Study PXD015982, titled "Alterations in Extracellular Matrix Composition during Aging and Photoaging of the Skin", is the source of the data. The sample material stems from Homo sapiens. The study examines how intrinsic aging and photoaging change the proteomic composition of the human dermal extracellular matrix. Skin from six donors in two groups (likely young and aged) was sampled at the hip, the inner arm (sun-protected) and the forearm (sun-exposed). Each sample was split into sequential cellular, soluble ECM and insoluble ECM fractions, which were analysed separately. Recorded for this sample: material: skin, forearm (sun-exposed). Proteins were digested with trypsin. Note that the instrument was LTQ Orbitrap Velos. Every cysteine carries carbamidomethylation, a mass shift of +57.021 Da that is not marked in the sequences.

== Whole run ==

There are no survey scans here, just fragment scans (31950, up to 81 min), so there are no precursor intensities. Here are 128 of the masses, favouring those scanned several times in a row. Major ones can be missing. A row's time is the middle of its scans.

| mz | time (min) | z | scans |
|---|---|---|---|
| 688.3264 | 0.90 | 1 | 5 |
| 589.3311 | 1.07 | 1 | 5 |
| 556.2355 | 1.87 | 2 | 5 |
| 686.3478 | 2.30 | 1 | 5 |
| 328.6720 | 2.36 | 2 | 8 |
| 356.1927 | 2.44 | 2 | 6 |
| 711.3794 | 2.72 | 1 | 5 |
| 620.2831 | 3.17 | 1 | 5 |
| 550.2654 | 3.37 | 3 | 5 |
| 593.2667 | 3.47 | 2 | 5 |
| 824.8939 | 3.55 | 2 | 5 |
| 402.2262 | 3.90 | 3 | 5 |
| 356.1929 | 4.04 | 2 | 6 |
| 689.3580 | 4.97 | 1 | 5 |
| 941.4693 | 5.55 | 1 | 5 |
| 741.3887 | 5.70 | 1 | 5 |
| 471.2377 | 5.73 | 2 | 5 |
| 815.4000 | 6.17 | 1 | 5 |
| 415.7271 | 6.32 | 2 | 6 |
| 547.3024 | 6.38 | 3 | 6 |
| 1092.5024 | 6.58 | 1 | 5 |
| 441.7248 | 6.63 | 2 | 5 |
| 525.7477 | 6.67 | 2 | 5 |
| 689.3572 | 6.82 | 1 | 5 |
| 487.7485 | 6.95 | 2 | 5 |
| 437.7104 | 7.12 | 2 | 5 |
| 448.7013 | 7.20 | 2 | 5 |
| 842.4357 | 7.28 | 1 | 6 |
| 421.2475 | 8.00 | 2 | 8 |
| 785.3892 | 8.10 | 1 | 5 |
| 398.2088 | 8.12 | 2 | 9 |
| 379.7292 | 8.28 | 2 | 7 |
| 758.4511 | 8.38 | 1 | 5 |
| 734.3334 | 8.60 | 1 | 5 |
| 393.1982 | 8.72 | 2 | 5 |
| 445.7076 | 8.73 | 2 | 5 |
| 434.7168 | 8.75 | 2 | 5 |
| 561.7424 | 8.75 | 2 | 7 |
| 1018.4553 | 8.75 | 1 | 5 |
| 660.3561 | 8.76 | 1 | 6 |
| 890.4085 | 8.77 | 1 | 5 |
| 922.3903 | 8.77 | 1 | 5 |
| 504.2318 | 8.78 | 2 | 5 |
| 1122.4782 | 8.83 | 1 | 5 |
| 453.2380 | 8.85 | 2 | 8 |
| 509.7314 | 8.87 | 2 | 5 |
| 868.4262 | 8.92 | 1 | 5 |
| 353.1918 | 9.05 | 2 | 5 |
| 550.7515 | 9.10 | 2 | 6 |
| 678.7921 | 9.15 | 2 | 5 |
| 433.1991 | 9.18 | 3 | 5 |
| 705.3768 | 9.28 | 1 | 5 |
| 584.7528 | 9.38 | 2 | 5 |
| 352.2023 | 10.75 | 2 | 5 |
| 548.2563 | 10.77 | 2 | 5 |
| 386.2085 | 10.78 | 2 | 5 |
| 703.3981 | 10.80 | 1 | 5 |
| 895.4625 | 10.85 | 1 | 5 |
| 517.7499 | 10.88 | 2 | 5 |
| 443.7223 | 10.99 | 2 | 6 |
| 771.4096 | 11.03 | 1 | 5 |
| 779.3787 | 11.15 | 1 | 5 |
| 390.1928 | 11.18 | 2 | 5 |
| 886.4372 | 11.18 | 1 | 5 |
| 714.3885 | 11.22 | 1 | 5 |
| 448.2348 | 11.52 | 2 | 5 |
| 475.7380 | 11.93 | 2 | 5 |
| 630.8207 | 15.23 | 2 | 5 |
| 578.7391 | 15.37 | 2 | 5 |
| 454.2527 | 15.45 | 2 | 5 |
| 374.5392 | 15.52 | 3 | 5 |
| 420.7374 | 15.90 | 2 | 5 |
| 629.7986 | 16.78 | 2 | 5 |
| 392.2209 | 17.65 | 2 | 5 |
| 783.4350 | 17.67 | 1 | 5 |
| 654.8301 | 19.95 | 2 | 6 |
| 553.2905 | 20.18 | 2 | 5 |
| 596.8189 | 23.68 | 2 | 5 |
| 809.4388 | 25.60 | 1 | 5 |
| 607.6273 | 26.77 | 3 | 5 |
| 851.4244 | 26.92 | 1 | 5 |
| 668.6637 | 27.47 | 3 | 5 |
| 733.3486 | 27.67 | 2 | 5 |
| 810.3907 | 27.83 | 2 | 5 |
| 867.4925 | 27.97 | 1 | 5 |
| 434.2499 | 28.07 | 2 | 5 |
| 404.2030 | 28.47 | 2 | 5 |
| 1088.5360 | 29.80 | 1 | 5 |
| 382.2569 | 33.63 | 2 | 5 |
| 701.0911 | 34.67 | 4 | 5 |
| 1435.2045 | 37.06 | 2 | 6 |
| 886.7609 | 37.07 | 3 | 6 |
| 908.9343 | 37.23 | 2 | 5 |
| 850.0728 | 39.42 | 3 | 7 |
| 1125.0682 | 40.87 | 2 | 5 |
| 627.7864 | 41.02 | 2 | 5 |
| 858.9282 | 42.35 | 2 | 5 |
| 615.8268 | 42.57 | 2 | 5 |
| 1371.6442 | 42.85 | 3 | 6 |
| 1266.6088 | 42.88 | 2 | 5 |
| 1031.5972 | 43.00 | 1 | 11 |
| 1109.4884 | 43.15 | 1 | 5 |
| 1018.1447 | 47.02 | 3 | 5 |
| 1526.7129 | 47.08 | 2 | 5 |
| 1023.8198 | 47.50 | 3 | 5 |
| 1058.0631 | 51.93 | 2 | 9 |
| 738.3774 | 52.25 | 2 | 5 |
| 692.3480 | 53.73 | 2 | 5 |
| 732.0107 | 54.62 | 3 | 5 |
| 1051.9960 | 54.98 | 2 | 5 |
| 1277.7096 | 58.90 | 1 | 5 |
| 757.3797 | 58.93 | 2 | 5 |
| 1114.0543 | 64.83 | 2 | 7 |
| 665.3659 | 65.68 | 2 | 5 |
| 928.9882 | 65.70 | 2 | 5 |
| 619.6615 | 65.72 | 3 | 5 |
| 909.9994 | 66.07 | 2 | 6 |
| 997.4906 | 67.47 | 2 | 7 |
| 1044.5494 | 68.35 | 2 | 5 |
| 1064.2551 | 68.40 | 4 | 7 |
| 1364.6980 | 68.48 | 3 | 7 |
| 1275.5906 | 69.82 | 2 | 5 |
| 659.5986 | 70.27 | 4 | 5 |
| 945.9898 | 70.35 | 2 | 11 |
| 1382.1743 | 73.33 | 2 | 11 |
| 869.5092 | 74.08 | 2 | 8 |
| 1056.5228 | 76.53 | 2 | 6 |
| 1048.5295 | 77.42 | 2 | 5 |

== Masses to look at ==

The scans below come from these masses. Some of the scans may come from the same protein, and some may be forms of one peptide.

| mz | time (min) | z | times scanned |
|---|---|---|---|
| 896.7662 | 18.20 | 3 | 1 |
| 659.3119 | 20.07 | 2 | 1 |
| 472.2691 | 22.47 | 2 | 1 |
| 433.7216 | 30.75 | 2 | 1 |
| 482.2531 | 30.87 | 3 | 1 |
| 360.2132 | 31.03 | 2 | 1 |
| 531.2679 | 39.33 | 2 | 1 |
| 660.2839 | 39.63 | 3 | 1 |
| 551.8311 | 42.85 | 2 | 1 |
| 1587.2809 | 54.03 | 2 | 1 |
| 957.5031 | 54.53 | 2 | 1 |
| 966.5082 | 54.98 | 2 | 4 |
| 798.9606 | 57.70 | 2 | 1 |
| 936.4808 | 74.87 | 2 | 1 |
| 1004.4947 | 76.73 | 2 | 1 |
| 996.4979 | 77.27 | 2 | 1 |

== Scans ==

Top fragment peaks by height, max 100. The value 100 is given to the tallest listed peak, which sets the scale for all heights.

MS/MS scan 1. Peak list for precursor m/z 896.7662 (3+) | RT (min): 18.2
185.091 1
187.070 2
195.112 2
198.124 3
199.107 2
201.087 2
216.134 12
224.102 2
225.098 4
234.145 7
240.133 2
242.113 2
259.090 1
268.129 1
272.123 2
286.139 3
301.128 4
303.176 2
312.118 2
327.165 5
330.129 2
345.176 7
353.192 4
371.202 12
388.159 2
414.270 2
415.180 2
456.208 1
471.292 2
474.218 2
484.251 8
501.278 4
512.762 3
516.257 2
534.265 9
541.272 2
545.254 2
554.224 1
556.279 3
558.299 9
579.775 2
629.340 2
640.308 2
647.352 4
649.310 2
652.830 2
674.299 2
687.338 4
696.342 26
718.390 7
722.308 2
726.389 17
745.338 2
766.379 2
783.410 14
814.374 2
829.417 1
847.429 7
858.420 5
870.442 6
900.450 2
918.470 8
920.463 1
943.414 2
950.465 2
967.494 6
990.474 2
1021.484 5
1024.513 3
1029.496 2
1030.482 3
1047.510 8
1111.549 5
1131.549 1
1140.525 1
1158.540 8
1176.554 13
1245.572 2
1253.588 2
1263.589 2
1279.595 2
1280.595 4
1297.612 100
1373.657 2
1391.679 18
Putative IDs: no confident match

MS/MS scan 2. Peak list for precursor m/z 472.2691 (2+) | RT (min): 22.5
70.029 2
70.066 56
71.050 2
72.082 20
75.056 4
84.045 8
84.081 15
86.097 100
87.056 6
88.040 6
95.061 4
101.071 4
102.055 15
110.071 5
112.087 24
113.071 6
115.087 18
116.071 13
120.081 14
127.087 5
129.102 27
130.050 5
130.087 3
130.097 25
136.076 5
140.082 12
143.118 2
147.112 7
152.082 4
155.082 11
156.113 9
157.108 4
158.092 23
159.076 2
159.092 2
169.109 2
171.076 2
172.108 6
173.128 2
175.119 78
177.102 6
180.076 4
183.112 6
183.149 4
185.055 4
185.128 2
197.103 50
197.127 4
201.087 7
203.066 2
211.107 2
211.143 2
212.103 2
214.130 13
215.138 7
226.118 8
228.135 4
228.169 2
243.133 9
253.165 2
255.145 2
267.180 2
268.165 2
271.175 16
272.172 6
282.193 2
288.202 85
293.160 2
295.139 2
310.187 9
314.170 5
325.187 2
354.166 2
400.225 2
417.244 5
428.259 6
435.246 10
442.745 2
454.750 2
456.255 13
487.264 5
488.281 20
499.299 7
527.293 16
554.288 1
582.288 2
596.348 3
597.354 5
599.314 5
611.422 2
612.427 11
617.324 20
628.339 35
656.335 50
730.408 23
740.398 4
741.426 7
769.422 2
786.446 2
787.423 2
Putative IDs:
  GRLEAELR (almost certain)
Matched peaks: 84.045 Imm-E-H2O; 86.097 Imm-L/I; 102.055 Imm-E; 112.087 Imm-R-NH3; 157.108 y1-H2O; 158.092 y1-NH3; 175.119 y1; 197.103 b2-NH3; 201.087 int. EA; 214.130 b2; 215.138 int. LE-CO; 243.133 int. LE; 255.145 b5-H2O++; 271.175 y2-NH3; 288.202 y2; 310.187 b3-NH3; 314.170 int. LEA; 417.244 y3; 428.259 a4; 435.246 y7-NH3++; 456.255 b4; 488.281 y4; 499.299 a5; 527.293 b5; 599.314 y5-H2O; 617.324 y5; 628.339 a6; 656.335 b6; 730.408 y6; 741.426 a7; 769.422 b7

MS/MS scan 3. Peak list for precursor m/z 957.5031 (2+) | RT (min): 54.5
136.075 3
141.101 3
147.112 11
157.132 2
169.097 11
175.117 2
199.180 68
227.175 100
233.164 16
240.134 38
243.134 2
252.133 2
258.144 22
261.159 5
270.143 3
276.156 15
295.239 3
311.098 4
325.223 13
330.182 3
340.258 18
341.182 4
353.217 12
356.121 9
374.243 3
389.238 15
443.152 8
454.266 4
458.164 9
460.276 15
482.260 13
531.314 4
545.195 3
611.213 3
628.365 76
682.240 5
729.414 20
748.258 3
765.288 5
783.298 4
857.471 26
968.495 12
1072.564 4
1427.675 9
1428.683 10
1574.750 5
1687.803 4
Putative IDs:
  LLLFSD[Dehydrated]GNSQGATPAAIEK (about even)
  LLLFS[Dehydrated]DGNSQGATPAAIEK (less likely)
Positional isomers that this scan does not fully resolve.
Matched peaks for the leading candidate: 141.101 int. PA-CO; 147.112 y1; 169.097 int. PA; 199.180 a2; 227.175 b2; 233.164 int. LF-CO; 240.134 int. PAA; 243.134 int. IE; 252.133 int. ATP-H2O; 258.144 y2-H2O; 261.159 int. LF; 270.143 int. ATP; 276.156 y2; 340.258 b3; 341.182 int. ATPA; 353.217 int. PAAI; 356.121 int. SD[Dehydrated]GN; 374.243 int. LLF; 389.238 y3; 460.276 y4; 482.260 int. PAAIE; 531.314 y5; 628.365 y6; 729.414 y7; 857.471 y9; 968.495 y10-NH3; 1072.564 y11; 1427.675 y15; 1428.683 y15 isotope; 1574.750 y16

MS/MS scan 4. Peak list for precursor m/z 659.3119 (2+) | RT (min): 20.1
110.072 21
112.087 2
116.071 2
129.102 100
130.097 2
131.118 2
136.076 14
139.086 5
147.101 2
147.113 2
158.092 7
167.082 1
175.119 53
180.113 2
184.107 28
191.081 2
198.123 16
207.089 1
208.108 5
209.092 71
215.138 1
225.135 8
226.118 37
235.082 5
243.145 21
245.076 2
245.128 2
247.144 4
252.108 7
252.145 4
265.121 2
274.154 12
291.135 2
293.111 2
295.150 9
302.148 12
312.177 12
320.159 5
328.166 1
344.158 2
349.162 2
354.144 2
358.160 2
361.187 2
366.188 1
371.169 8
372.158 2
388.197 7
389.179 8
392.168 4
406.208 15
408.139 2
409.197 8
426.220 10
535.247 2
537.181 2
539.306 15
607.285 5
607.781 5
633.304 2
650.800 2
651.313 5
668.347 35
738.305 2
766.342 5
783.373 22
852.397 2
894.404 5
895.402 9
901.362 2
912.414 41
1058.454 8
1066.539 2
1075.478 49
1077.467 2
Putative IDs:
  NKYEDEINHR (almost certain)
Matched peaks: 110.072 Imm-H; 112.087 Imm-R-NH3; 136.076 Imm-Y; 158.092 y1-NH3; 175.119 y1; 225.135 b2-H2O; 226.118 b2-NH3; 243.145 b2; 245.076 int. ED; 252.108 int. NH; 293.111 int. YE; 295.150 y2-NH3; 312.177 y2; 358.160 int. DEI; 388.197 b3-H2O; 389.179 b3-NH3; 406.208 b3; 408.139 int. YED; 409.197 y3-NH3; 426.220 y3; 535.247 b4; 537.181 int. YEDE; 539.306 y4; 650.800 prec-NH3++; 651.313 y5-NH3; 668.347 y5; 766.342 y6-NH3; 783.373 y6; 894.404 y7-H2O; 912.414 y7; 1058.454 y8-NH3; 1075.478 y8

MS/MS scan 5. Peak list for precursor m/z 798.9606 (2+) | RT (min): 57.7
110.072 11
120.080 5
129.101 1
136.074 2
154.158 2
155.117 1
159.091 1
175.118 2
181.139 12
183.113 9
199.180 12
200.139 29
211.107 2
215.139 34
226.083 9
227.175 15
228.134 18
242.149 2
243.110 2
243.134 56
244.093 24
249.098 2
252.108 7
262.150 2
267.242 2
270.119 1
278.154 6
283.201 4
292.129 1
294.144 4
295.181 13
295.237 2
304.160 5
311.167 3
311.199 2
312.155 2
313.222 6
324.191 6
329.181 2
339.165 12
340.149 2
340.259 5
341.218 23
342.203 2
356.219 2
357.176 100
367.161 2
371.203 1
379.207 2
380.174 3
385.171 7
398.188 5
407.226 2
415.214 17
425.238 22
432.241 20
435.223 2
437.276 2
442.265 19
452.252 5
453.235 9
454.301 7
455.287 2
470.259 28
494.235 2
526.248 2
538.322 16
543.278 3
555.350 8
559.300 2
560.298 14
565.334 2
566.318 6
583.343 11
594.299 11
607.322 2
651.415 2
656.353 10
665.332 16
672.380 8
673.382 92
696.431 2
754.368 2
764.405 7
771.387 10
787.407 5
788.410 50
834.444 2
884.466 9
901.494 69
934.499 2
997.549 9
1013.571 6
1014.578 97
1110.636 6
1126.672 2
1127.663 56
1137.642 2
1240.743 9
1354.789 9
Putative IDs:
  LENLLLLDLQHNR[Label:13C(6)] (almost certain)
Matched peaks: 110.072 Imm-H; 181.139 y1; 199.180 int. LL-CO; 200.139 int. NL-CO; 215.139 a2; 226.083 int. EN-H2O; 227.175 int. LL; 228.134 int. NL; 242.149 int. LQ; 243.134 b2; 244.093 int. EN; 252.108 int. HN; 278.154 y2-NH3; 295.181 y2; 329.181 a3; 339.165 b3-H2O; 340.149 b3-NH3; 340.259 int. LLL; 341.218 int. NLL; 342.203 int. LLD; 357.176 b3; 379.207 int. LQH; 415.214 y3-NH3; 432.241 y3; 442.265 a4; 452.252 b4-H2O; 453.235 b4-NH3; 454.301 int. NLLL; 455.287 int. LLLD; 470.259 b4; 494.235 int. DLQH; 543.278 y4-NH3; 555.350 a5; 560.298 y4; 565.334 b5-H2O; 566.318 b5-NH3; 583.343 b5; 656.353 y5-NH3; 673.382 y5; 696.431 b6; 771.387 y6-NH3; 788.410 y6; 884.466 y7-NH3; 901.494 y7; 997.549 y8-NH3; 1014.578 y8; 1110.636 y9-NH3; 1127.663 y9; 1240.743 y10; 1354.789 y11

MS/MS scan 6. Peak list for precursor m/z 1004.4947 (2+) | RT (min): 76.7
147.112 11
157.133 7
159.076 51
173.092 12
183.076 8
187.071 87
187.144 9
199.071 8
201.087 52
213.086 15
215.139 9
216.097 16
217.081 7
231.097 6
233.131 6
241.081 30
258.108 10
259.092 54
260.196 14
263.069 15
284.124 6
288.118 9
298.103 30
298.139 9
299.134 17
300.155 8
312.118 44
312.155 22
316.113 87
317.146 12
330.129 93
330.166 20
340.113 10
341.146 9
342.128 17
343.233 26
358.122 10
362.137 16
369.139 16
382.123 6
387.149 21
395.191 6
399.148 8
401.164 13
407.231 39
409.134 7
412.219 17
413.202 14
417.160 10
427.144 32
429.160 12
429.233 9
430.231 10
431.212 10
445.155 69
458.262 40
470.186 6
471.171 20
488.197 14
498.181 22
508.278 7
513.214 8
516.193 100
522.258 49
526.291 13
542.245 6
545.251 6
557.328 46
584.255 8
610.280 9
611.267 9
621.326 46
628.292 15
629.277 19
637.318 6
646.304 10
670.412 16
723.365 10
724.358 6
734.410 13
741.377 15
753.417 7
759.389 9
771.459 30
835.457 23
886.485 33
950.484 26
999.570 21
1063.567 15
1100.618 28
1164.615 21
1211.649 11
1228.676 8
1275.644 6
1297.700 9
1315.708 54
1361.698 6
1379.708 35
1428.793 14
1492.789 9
Putative IDs:
  DAEEAISQTIDTIVDM[Oxidation]IK (almost certain)
Matched peaks: 147.112 y1; 159.076 a2; 173.092 int. AE-CO; 183.076 int. AE-H2O; 187.071 b2; 187.144 int. TI-CO; 199.071 int. DT-H2O; 201.087 int. AE; 215.139 int. TI; 216.097 int. SQ; 217.081 int. DT; 231.097 int. EE-CO; 241.081 int. EE-H2O; 259.092 int. EE; 260.196 y2; 263.069 int. DM[Oxidation]; 288.118 a3; 298.103 b3-H2O; 299.134 int. SQT-H2O; 312.118 int. AEE-H2O; 312.155 int. TID-H2O; 316.113 b3; 317.146 int. SQT; 330.129 int. AEE; 330.166 int. TID; 343.233 y3-CH4SO; 362.137 int. VDM[Oxidation]; 401.164 int. AEEA; 407.231 y3; 417.160 a4; 427.144 b4-H2O; 429.233 int. DTIV; 430.231 int. ISQT; 431.212 int. TIDT; 445.155 b4; 458.262 y4-CH4SO; 488.197 a5; 498.181 b5-H2O; 516.193 b5; 522.258 y4; 557.328 y5-CH4SO; 611.267 b6-H2O; 621.326 y5; 629.277 b6; 670.412 y6-CH4SO; 734.410 y6; 771.459 y7-CH4SO; 835.457 y7; 886.485 y8-CH4SO; 950.484 y8; 999.570 y9-CH4SO; 1063.567 y9; 1100.618 y10-CH4SO; 1164.615 y10; 1228.676 y11-CH4SO; 1275.644 y11-NH3; 1315.708 y12-CH4SO; 1361.698 y12-H2O; 1379.708 y12; 1428.793 y13-CH4SO; 1492.789 y13

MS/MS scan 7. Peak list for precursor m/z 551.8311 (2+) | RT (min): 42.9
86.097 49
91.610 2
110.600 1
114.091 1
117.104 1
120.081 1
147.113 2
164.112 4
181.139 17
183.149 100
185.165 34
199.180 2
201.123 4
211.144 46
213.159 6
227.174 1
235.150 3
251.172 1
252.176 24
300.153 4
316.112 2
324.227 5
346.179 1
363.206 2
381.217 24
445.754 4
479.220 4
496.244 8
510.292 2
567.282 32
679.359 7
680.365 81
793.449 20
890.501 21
Putative IDs: unassigned

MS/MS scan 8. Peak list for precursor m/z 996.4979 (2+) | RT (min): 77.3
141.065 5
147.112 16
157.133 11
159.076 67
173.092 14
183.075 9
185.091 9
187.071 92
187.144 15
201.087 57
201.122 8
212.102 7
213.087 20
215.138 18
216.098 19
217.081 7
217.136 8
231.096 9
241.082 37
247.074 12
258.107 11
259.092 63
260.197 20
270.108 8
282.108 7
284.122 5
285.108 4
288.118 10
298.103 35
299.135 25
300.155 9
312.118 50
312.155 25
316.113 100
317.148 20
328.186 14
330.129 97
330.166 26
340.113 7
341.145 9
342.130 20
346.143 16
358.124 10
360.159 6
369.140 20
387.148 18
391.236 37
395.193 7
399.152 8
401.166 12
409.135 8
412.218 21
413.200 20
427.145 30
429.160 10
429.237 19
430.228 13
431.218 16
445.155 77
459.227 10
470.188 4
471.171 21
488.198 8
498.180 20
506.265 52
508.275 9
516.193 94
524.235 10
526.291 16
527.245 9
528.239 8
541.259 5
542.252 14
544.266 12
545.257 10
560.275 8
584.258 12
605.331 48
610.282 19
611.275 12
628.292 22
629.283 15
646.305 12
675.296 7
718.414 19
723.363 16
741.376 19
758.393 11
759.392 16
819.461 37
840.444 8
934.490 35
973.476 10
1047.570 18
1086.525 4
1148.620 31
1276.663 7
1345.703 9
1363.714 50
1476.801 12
Compared with scan 6, this peptide measures about 15.99 Da lighter. Shared peaks include scan 6's b2, b3, b4, b5, b6, y1 and y2. Moved by the same mass: scan 6's y3 to 391.236, y4 to 506.265, y5 to 605.331, y6 to 718.414, y7 to 819.461.
Putative IDs:
  DAEEAISQTIDTIVDMIK (almost certain)
Matched peaks: 147.112 y1; 159.076 a2; 173.092 int. AE-CO; 183.075 int. AE-H2O; 187.071 b2; 187.144 int. TI-CO; 201.087 int. AE; 201.122 int. IS; 215.138 int. TI; 216.098 int. SQ; 217.081 int. DT; 231.096 int. EE-CO; 241.082 int. EE-H2O; 247.074 int. DM; 259.092 int. EE; 260.197 y2; 288.118 a3; 298.103 b3-H2O; 312.118 int. AEE-H2O; 312.155 int. TID-H2O; 316.113 b3; 328.186 int. IVD; 330.129 int. AEE; 330.166 int. TID; 346.143 int. VDM; 360.159 int. DMI; 391.236 y3; 401.166 int. AEEA; 427.145 b4-H2O; 430.228 int. ISQT; 445.155 b4; 459.227 int. IVDM; 488.198 a5; 498.180 b5-H2O; 506.265 y4; 516.193 b5; 605.331 y5; 629.283 b6; 718.414 y6; 819.461 y7; 934.490 y8; 1047.570 y9; 1148.620 y10; 1345.703 y12-H2O; 1363.714 y12; 1476.801 y13

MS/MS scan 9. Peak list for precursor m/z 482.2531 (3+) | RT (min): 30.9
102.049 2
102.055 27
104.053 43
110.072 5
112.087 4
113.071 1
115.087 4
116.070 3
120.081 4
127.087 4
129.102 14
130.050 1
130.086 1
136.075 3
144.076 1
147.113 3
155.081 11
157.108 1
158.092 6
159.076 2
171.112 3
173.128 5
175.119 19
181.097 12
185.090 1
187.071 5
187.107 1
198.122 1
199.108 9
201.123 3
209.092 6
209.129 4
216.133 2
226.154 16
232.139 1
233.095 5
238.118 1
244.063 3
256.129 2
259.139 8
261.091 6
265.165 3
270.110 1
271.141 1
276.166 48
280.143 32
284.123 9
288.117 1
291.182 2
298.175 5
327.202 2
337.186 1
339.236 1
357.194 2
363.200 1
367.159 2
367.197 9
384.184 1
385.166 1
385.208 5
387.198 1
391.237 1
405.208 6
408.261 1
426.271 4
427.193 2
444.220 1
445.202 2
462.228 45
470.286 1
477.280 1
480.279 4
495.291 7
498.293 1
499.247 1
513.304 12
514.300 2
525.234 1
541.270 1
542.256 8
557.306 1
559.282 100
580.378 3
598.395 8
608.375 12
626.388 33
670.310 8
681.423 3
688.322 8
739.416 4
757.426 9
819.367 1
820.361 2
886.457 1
Putative IDs:
  KPTVSIMEPGETR (almost certain)
Matched peaks: 102.055 Imm-E; 104.053 Imm-M; 112.087 Imm-R-NH3; 127.087 int. PG-CO; 155.081 int. PG; 157.108 y1-H2O; 158.092 y1-NH3; 159.076 int. GE-CO; 171.112 int. PT-CO; 173.128 int. TV-CO; 175.119 y1; 181.097 int. PT-H2O; 187.071 int. GE; 187.107 int. VS; 199.108 int. PT; 201.123 int. TV; 209.129 b2-NH3; 226.154 b2; 233.095 int. ME-CO; 259.139 y2-NH3; 261.091 int. ME; 270.110 int. GET-H2O; 271.141 y5-H2O++; 276.166 y2; 280.143 y5++; 284.123 int. EPG; 288.117 int. GET; 298.175 int. PTV; 327.202 b3; 385.208 int. PTVS; 387.198 y3-H2O; 405.208 y3; 408.261 b4-H2O; 426.271 b4; 444.220 y4-H2O; 445.202 y4-NH3; 462.228 y4; 495.291 b5-H2O; 498.293 int. PTVSI; 513.304 b5; 541.270 y5-H2O; 542.256 y5-NH3; 559.282 y5; 598.395 a6; 608.375 b6-H2O; 626.388 b6; 670.310 y6-H2O; 688.322 y6; 739.416 b7-H2O; 757.426 b7; 819.367 y7; 886.457 b8

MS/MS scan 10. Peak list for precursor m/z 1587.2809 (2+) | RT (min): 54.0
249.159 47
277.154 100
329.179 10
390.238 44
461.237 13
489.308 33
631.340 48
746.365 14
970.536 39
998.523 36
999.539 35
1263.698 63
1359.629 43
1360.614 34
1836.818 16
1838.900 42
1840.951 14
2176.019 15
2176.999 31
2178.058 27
Putative IDs:
  YLIVVTDGHPLEGYKEPCGGLEDAVNEAK (highly likely)
Matched peaks: 249.159 a2; 277.154 b2; 329.179 y3-H2O; 390.238 b3; 461.237 y4; 489.308 b4; 631.340 y6; 746.365 y7; 970.536 a9; 998.523 b9; 1359.629 y13; 1836.818 y17; 2176.019 y20

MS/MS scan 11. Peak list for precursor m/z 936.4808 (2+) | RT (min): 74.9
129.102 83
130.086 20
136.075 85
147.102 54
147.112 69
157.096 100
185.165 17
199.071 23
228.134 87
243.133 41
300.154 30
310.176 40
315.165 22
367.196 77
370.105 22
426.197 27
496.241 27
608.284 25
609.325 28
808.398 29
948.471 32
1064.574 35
Putative IDs:
  [Carbamyl]-LASELNHVQEVLEGYK (highly likely)
Matched peaks: 129.102 a1; 130.086 y1-NH3; 136.075 Imm-Y; 147.112 y1; 157.096 b1; 228.134 b2; 243.133 int. EL; 300.154 int. LEG; 310.176 y2; 315.165 b3; 367.196 y3; 426.197 b4-H2O; 496.241 y4; 609.325 y5; 808.398 b7; 948.471 y8-NH3; 1064.574 y9

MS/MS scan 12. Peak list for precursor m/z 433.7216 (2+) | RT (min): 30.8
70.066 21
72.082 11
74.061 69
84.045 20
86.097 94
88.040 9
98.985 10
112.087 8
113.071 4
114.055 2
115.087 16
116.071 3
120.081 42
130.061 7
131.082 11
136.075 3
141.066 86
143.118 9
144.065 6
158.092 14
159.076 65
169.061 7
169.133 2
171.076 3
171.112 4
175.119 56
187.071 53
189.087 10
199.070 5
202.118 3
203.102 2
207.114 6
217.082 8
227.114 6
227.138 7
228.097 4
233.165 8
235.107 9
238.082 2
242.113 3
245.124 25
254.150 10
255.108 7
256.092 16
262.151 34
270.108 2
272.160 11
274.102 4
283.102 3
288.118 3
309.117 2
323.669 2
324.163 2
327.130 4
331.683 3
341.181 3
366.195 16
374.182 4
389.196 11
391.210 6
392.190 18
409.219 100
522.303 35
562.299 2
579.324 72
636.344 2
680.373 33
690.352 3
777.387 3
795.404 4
Putative IDs:
  ADTGLFSR (almost certain)
Matched peaks: 74.061 Imm-T; 86.097 Imm-L/I; 88.040 Imm-D; 112.087 Imm-R-NH3; 120.081 Imm-F; 143.118 int. GL-CO; 158.092 y1-NH3; 159.076 a2; 169.061 b2-H2O; 171.112 int. GL; 175.119 y1; 187.071 b2; 189.087 int. DT-CO; 199.070 int. DT-H2O; 207.114 int. FS-CO; 217.082 int. DT; 235.107 int. FS; 245.124 y2-NH3; 254.150 int. TGL-H2O; 256.092 int. DTG-H2O; 262.151 y2; 270.108 b3-H2O; 272.160 int. TGL; 274.102 int. DTG; 288.118 b3; 327.130 b4-H2O; 331.683 y6-H2O++; 389.196 y7-H2O++; 391.210 y3-H2O; 392.190 y3-NH3; 409.219 y3; 522.303 y4; 562.299 y5-NH3; 579.324 y5; 680.373 y6; 777.387 y7-H2O; 795.404 y7

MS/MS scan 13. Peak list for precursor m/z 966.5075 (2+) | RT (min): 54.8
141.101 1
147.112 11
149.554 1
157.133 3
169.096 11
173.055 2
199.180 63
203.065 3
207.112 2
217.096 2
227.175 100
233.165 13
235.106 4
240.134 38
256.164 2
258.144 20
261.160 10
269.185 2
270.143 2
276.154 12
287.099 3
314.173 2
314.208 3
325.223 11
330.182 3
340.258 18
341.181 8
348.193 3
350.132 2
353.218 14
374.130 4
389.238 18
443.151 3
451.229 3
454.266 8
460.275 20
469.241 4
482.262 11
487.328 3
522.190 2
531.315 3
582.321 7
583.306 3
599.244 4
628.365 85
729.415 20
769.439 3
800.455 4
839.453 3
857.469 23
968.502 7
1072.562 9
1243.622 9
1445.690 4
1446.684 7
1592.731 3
Putative IDs:
  LLLFSDGNSQGATPAAIEK (almost certain)
Matched peaks: 141.101 int. PA-CO; 147.112 y1; 169.096 int. PA; 173.055 int. DG; 199.180 a2; 203.065 int. SD; 207.112 int. FS-CO; 217.096 int. FS-H2O; 227.175 b2; 233.165 int. LF-CO; 235.106 int. FS; 240.134 int. PAA; 256.164 int. AAI; 258.144 y2-H2O; 261.160 int. LF; 270.143 int. ATP; 276.154 y2; 287.099 int. DGN; 314.173 int. AIE; 330.182 int. LFS-H2O; 340.258 b3; 341.181 int. ATPA; 348.193 int. LFS; 350.132 int. FSD; 353.218 int. PAAI; 374.130 int. SDGN; 389.238 y3; 460.275 y4; 482.262 int. PAAIE; 487.328 b4; 531.315 y5; 628.365 y6; 729.415 y7; 800.455 y8; 839.453 y9-H2O; 857.469 y9; 968.502 y10-NH3; 1072.562 y11; 1243.622 y13; 1445.690 y15; 1446.684 y15 isotope

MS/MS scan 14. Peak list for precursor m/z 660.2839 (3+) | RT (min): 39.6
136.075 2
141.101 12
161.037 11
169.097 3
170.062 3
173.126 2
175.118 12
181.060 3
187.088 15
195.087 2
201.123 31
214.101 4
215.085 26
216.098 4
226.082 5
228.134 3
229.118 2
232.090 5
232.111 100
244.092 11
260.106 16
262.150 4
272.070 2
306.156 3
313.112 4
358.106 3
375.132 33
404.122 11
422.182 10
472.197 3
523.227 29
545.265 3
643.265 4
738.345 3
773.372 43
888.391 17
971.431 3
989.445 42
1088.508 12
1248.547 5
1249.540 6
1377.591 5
Putative IDs:
  CVDINECVTDLHTCSR (almost certain)
Matched peaks: 173.126 int. VT-CO; 175.118 y1; 201.123 int. VT; 216.098 int. NE-CO; 226.082 int. NE-H2O; 228.134 int. IN; 229.118 int. DI; 232.111 a2; 244.092 int. NE; 260.106 b2; 262.150 y2; 375.132 b3; 404.122 int. NEC; 422.182 y3; 523.227 y4; 643.265 y5-NH3; 773.372 y6; 888.391 y7; 971.431 y8-H2O; 989.445 y8; 1088.508 y9; 1248.547 y10; 1377.591 y11

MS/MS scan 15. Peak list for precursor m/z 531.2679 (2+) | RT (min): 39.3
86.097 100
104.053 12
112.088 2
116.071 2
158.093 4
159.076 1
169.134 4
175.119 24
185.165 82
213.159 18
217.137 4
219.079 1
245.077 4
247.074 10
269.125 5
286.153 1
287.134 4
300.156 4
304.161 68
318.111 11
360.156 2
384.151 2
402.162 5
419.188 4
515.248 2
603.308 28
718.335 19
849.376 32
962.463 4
Putative IDs:
  VIMDALDER (almost certain)
Matched peaks: 86.097 Imm-L/I; 104.053 Imm-M; 112.088 Imm-R-NH3; 158.093 y1-NH3; 175.119 y1; 185.165 a2; 213.159 b2; 219.079 int. MD-CO; 245.077 int. DE; 247.074 int. MD; 286.153 y2-H2O; 287.134 y2-NH3; 300.156 int. DAL; 304.161 y2; 318.111 int. MDA; 360.156 int. IMD; 402.162 y3-NH3; 419.188 y3; 515.248 y4-NH3; 603.308 y5; 718.335 y6; 849.376 y7; 962.463 y8

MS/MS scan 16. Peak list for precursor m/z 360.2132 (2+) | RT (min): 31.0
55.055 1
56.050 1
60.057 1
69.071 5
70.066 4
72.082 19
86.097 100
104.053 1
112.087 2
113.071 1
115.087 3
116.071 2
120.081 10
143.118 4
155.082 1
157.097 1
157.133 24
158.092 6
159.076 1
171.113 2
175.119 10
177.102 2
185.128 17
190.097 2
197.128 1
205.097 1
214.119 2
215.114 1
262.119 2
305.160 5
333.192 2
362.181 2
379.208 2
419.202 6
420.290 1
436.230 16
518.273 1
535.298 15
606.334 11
Putative IDs:
  IAVGGFR (almost certain)
Matched peaks: 72.082 Imm-V; 86.097 Imm-L/I; 112.087 Imm-R-NH3; 120.081 Imm-F; 143.118 int. AV-CO; 157.097 int. VG; 157.133 a2; 158.092 y1-NH3; 171.113 int. AV; 175.119 y1; 177.102 int. GF-CO; 185.128 b2; 205.097 int. GF; 214.119 int. VGG; 262.119 int. GGF; 305.160 y2-NH3; 362.181 y3-NH3; 379.208 y3; 419.202 y4-NH3; 436.230 y4; 518.273 y5-NH3; 535.298 y5; 606.334 y6

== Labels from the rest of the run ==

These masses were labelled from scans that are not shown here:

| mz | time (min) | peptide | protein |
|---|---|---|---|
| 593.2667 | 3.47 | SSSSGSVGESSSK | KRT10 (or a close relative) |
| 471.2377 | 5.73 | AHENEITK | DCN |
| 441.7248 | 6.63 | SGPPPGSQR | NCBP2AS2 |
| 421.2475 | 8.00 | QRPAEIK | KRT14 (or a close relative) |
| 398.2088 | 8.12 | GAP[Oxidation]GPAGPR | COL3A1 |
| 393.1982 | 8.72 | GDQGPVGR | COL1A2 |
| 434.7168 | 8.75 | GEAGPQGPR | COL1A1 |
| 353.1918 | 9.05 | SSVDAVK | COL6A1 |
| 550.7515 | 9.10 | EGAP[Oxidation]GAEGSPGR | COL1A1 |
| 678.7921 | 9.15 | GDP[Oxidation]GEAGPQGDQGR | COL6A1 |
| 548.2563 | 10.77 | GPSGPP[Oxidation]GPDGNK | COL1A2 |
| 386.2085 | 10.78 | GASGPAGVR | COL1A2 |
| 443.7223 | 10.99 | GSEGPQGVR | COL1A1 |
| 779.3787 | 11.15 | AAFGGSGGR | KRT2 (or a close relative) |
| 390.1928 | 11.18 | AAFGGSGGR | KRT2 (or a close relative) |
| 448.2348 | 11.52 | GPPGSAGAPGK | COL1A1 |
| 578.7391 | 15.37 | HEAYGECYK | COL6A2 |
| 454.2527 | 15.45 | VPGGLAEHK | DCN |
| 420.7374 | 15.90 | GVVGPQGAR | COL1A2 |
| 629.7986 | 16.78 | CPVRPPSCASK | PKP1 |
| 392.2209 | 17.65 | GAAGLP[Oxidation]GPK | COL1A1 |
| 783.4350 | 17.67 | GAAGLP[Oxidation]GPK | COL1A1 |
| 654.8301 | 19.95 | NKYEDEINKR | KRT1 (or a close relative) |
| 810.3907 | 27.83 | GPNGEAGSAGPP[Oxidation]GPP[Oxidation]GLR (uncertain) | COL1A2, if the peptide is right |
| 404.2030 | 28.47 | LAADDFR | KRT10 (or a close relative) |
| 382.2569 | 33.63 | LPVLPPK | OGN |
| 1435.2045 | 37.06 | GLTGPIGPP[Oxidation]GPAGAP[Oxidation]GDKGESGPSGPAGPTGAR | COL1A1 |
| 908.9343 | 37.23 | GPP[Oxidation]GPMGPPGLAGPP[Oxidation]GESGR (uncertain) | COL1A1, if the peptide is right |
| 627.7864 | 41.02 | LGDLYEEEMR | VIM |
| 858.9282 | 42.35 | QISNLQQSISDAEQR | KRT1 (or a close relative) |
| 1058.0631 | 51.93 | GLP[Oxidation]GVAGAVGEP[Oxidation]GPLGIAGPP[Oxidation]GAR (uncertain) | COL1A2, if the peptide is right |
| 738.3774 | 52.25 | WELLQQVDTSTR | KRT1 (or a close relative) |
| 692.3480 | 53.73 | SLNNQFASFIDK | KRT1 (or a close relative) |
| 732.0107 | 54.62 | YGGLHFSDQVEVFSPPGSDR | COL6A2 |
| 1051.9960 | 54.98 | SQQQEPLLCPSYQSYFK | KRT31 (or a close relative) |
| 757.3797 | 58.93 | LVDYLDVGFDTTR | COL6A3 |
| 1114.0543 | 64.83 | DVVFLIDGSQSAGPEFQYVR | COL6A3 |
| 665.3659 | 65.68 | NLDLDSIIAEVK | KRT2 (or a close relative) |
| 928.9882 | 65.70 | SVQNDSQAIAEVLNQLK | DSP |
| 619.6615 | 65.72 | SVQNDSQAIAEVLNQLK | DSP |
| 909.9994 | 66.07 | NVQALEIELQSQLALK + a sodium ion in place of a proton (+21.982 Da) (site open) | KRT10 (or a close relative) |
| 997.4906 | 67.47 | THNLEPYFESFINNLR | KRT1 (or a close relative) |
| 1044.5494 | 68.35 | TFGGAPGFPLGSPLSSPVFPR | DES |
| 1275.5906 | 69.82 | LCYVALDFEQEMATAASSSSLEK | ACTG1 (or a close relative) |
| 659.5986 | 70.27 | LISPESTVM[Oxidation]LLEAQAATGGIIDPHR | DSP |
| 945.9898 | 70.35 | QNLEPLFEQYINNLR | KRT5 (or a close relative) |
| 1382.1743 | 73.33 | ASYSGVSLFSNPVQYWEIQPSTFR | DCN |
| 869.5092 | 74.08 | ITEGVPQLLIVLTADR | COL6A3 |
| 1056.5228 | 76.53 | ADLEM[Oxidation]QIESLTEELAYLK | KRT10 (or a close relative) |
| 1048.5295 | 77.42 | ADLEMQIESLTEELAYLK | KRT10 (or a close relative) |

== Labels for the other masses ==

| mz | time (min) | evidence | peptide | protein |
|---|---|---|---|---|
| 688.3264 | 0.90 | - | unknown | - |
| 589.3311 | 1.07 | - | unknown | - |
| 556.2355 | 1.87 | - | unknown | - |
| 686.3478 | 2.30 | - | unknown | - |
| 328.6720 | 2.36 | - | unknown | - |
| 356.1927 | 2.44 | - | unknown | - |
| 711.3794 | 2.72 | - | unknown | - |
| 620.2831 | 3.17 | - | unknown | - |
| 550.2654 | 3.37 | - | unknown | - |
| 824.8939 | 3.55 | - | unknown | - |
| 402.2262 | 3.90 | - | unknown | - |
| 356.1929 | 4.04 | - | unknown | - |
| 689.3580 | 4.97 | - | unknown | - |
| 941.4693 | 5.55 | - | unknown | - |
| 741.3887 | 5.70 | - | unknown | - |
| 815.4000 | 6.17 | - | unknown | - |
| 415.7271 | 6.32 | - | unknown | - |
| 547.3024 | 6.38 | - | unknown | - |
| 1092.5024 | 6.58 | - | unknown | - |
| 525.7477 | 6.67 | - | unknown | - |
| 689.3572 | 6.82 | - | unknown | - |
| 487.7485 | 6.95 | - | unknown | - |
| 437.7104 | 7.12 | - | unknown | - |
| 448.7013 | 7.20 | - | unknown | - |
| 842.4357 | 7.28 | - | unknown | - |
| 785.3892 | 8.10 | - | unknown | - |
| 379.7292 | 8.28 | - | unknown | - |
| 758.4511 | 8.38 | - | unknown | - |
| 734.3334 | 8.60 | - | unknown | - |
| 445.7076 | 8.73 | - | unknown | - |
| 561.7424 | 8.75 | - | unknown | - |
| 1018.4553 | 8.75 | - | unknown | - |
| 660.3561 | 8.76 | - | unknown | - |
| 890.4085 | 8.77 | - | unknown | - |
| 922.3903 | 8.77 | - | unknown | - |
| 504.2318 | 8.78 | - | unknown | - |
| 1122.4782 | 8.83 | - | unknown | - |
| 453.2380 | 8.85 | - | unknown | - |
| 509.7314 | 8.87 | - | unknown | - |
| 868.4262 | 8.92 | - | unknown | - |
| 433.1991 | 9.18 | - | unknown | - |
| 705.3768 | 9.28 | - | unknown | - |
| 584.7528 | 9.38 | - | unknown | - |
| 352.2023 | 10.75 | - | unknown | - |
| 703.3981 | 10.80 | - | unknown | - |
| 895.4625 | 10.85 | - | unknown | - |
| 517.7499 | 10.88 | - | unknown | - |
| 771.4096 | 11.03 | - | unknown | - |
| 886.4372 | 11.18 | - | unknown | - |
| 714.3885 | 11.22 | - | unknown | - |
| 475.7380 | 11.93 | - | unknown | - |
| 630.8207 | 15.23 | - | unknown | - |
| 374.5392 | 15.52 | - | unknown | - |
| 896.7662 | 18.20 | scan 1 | unknown | - |
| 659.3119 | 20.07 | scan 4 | NKYEDEINHR | KRT7 (or a close relative) |
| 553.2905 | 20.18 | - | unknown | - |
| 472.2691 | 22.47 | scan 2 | GRLEAELR | KRT7 (or a close relative) |
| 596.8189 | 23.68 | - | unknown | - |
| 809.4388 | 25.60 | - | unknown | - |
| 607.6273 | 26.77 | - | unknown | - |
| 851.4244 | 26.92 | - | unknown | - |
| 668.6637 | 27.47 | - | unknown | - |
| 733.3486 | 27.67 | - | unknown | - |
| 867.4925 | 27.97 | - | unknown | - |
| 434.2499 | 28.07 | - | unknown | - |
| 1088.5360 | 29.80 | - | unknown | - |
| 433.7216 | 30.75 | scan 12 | ADTGLFSR | TRIM29 |
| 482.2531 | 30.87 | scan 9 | KPTVSIMEPGETR | TRIM29 |
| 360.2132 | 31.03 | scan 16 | IAVGGFR | KRT85 (or a close relative) |
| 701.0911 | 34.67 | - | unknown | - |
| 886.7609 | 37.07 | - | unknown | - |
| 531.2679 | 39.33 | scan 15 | VIMDALDER | TRIM29 |
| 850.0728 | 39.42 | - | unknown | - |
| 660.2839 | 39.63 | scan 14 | CVDINECVTDLHTCSR | a variant or close relative of FBLN2 |
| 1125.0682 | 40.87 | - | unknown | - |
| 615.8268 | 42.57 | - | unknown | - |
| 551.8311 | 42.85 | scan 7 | unknown | - |
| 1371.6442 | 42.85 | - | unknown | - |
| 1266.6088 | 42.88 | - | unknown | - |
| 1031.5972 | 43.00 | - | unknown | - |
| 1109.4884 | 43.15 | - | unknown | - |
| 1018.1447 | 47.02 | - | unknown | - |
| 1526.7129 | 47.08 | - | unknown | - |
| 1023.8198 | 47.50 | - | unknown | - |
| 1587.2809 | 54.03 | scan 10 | YLIVVTDGHPLEGYKEPCGGLEDAVNEAK | COL6A1 |
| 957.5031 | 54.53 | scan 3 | LLLFSD[Dehydrated]GNSQGATPAAIEK (site uncertain) | COL6A1 |
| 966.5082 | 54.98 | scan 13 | LLLFSDGNSQGATPAAIEK | COL6A1 |
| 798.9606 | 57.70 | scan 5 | LENLLLLDLQHNR[Label:13C(6)] | PRELP |
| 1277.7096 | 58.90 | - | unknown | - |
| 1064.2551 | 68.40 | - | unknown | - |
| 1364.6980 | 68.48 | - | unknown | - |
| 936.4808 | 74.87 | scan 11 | [Carbamyl]-LASELNHVQEVLEGYK | KRT85 (or a close relative) |
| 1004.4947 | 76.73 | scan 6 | DAEEAISQTIDTIVDM[Oxidation]IK | COL6A1 |
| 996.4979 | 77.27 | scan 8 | DAEEAISQTIDTIVDMIK | COL6A1 |

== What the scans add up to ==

- Scans 2 and 4: 2 peptides of Keratin, type II cytoskeletal 7 (KRT7, P08729). These scans cover residues 160-167 and 178-187 of its 469 residues. 1 of the peptides could also come from a close relative.
- Scans 3, 6, 8, 10 and 13: 3 peptides of Collagen alpha-1(VI) chain (COL6A1, P12109). These scans cover residues 152-180, 223-240 and 939-957 of its 1028 residues.
- Scans 9, 12 and 15: 3 peptides of Tripartite motif-containing protein 29 (TRIM29, Q14134). These scans cover residues 137-149, 156-163 and 345-353 of its 588 residues.
- Scans 11 and 16: 2 peptides of Keratin, type II cuticular Hb5 (KRT85, P78386). These scans cover residues 66-72 and 193-208 of its 507 residues. 1 of the peptides could also come from a close relative.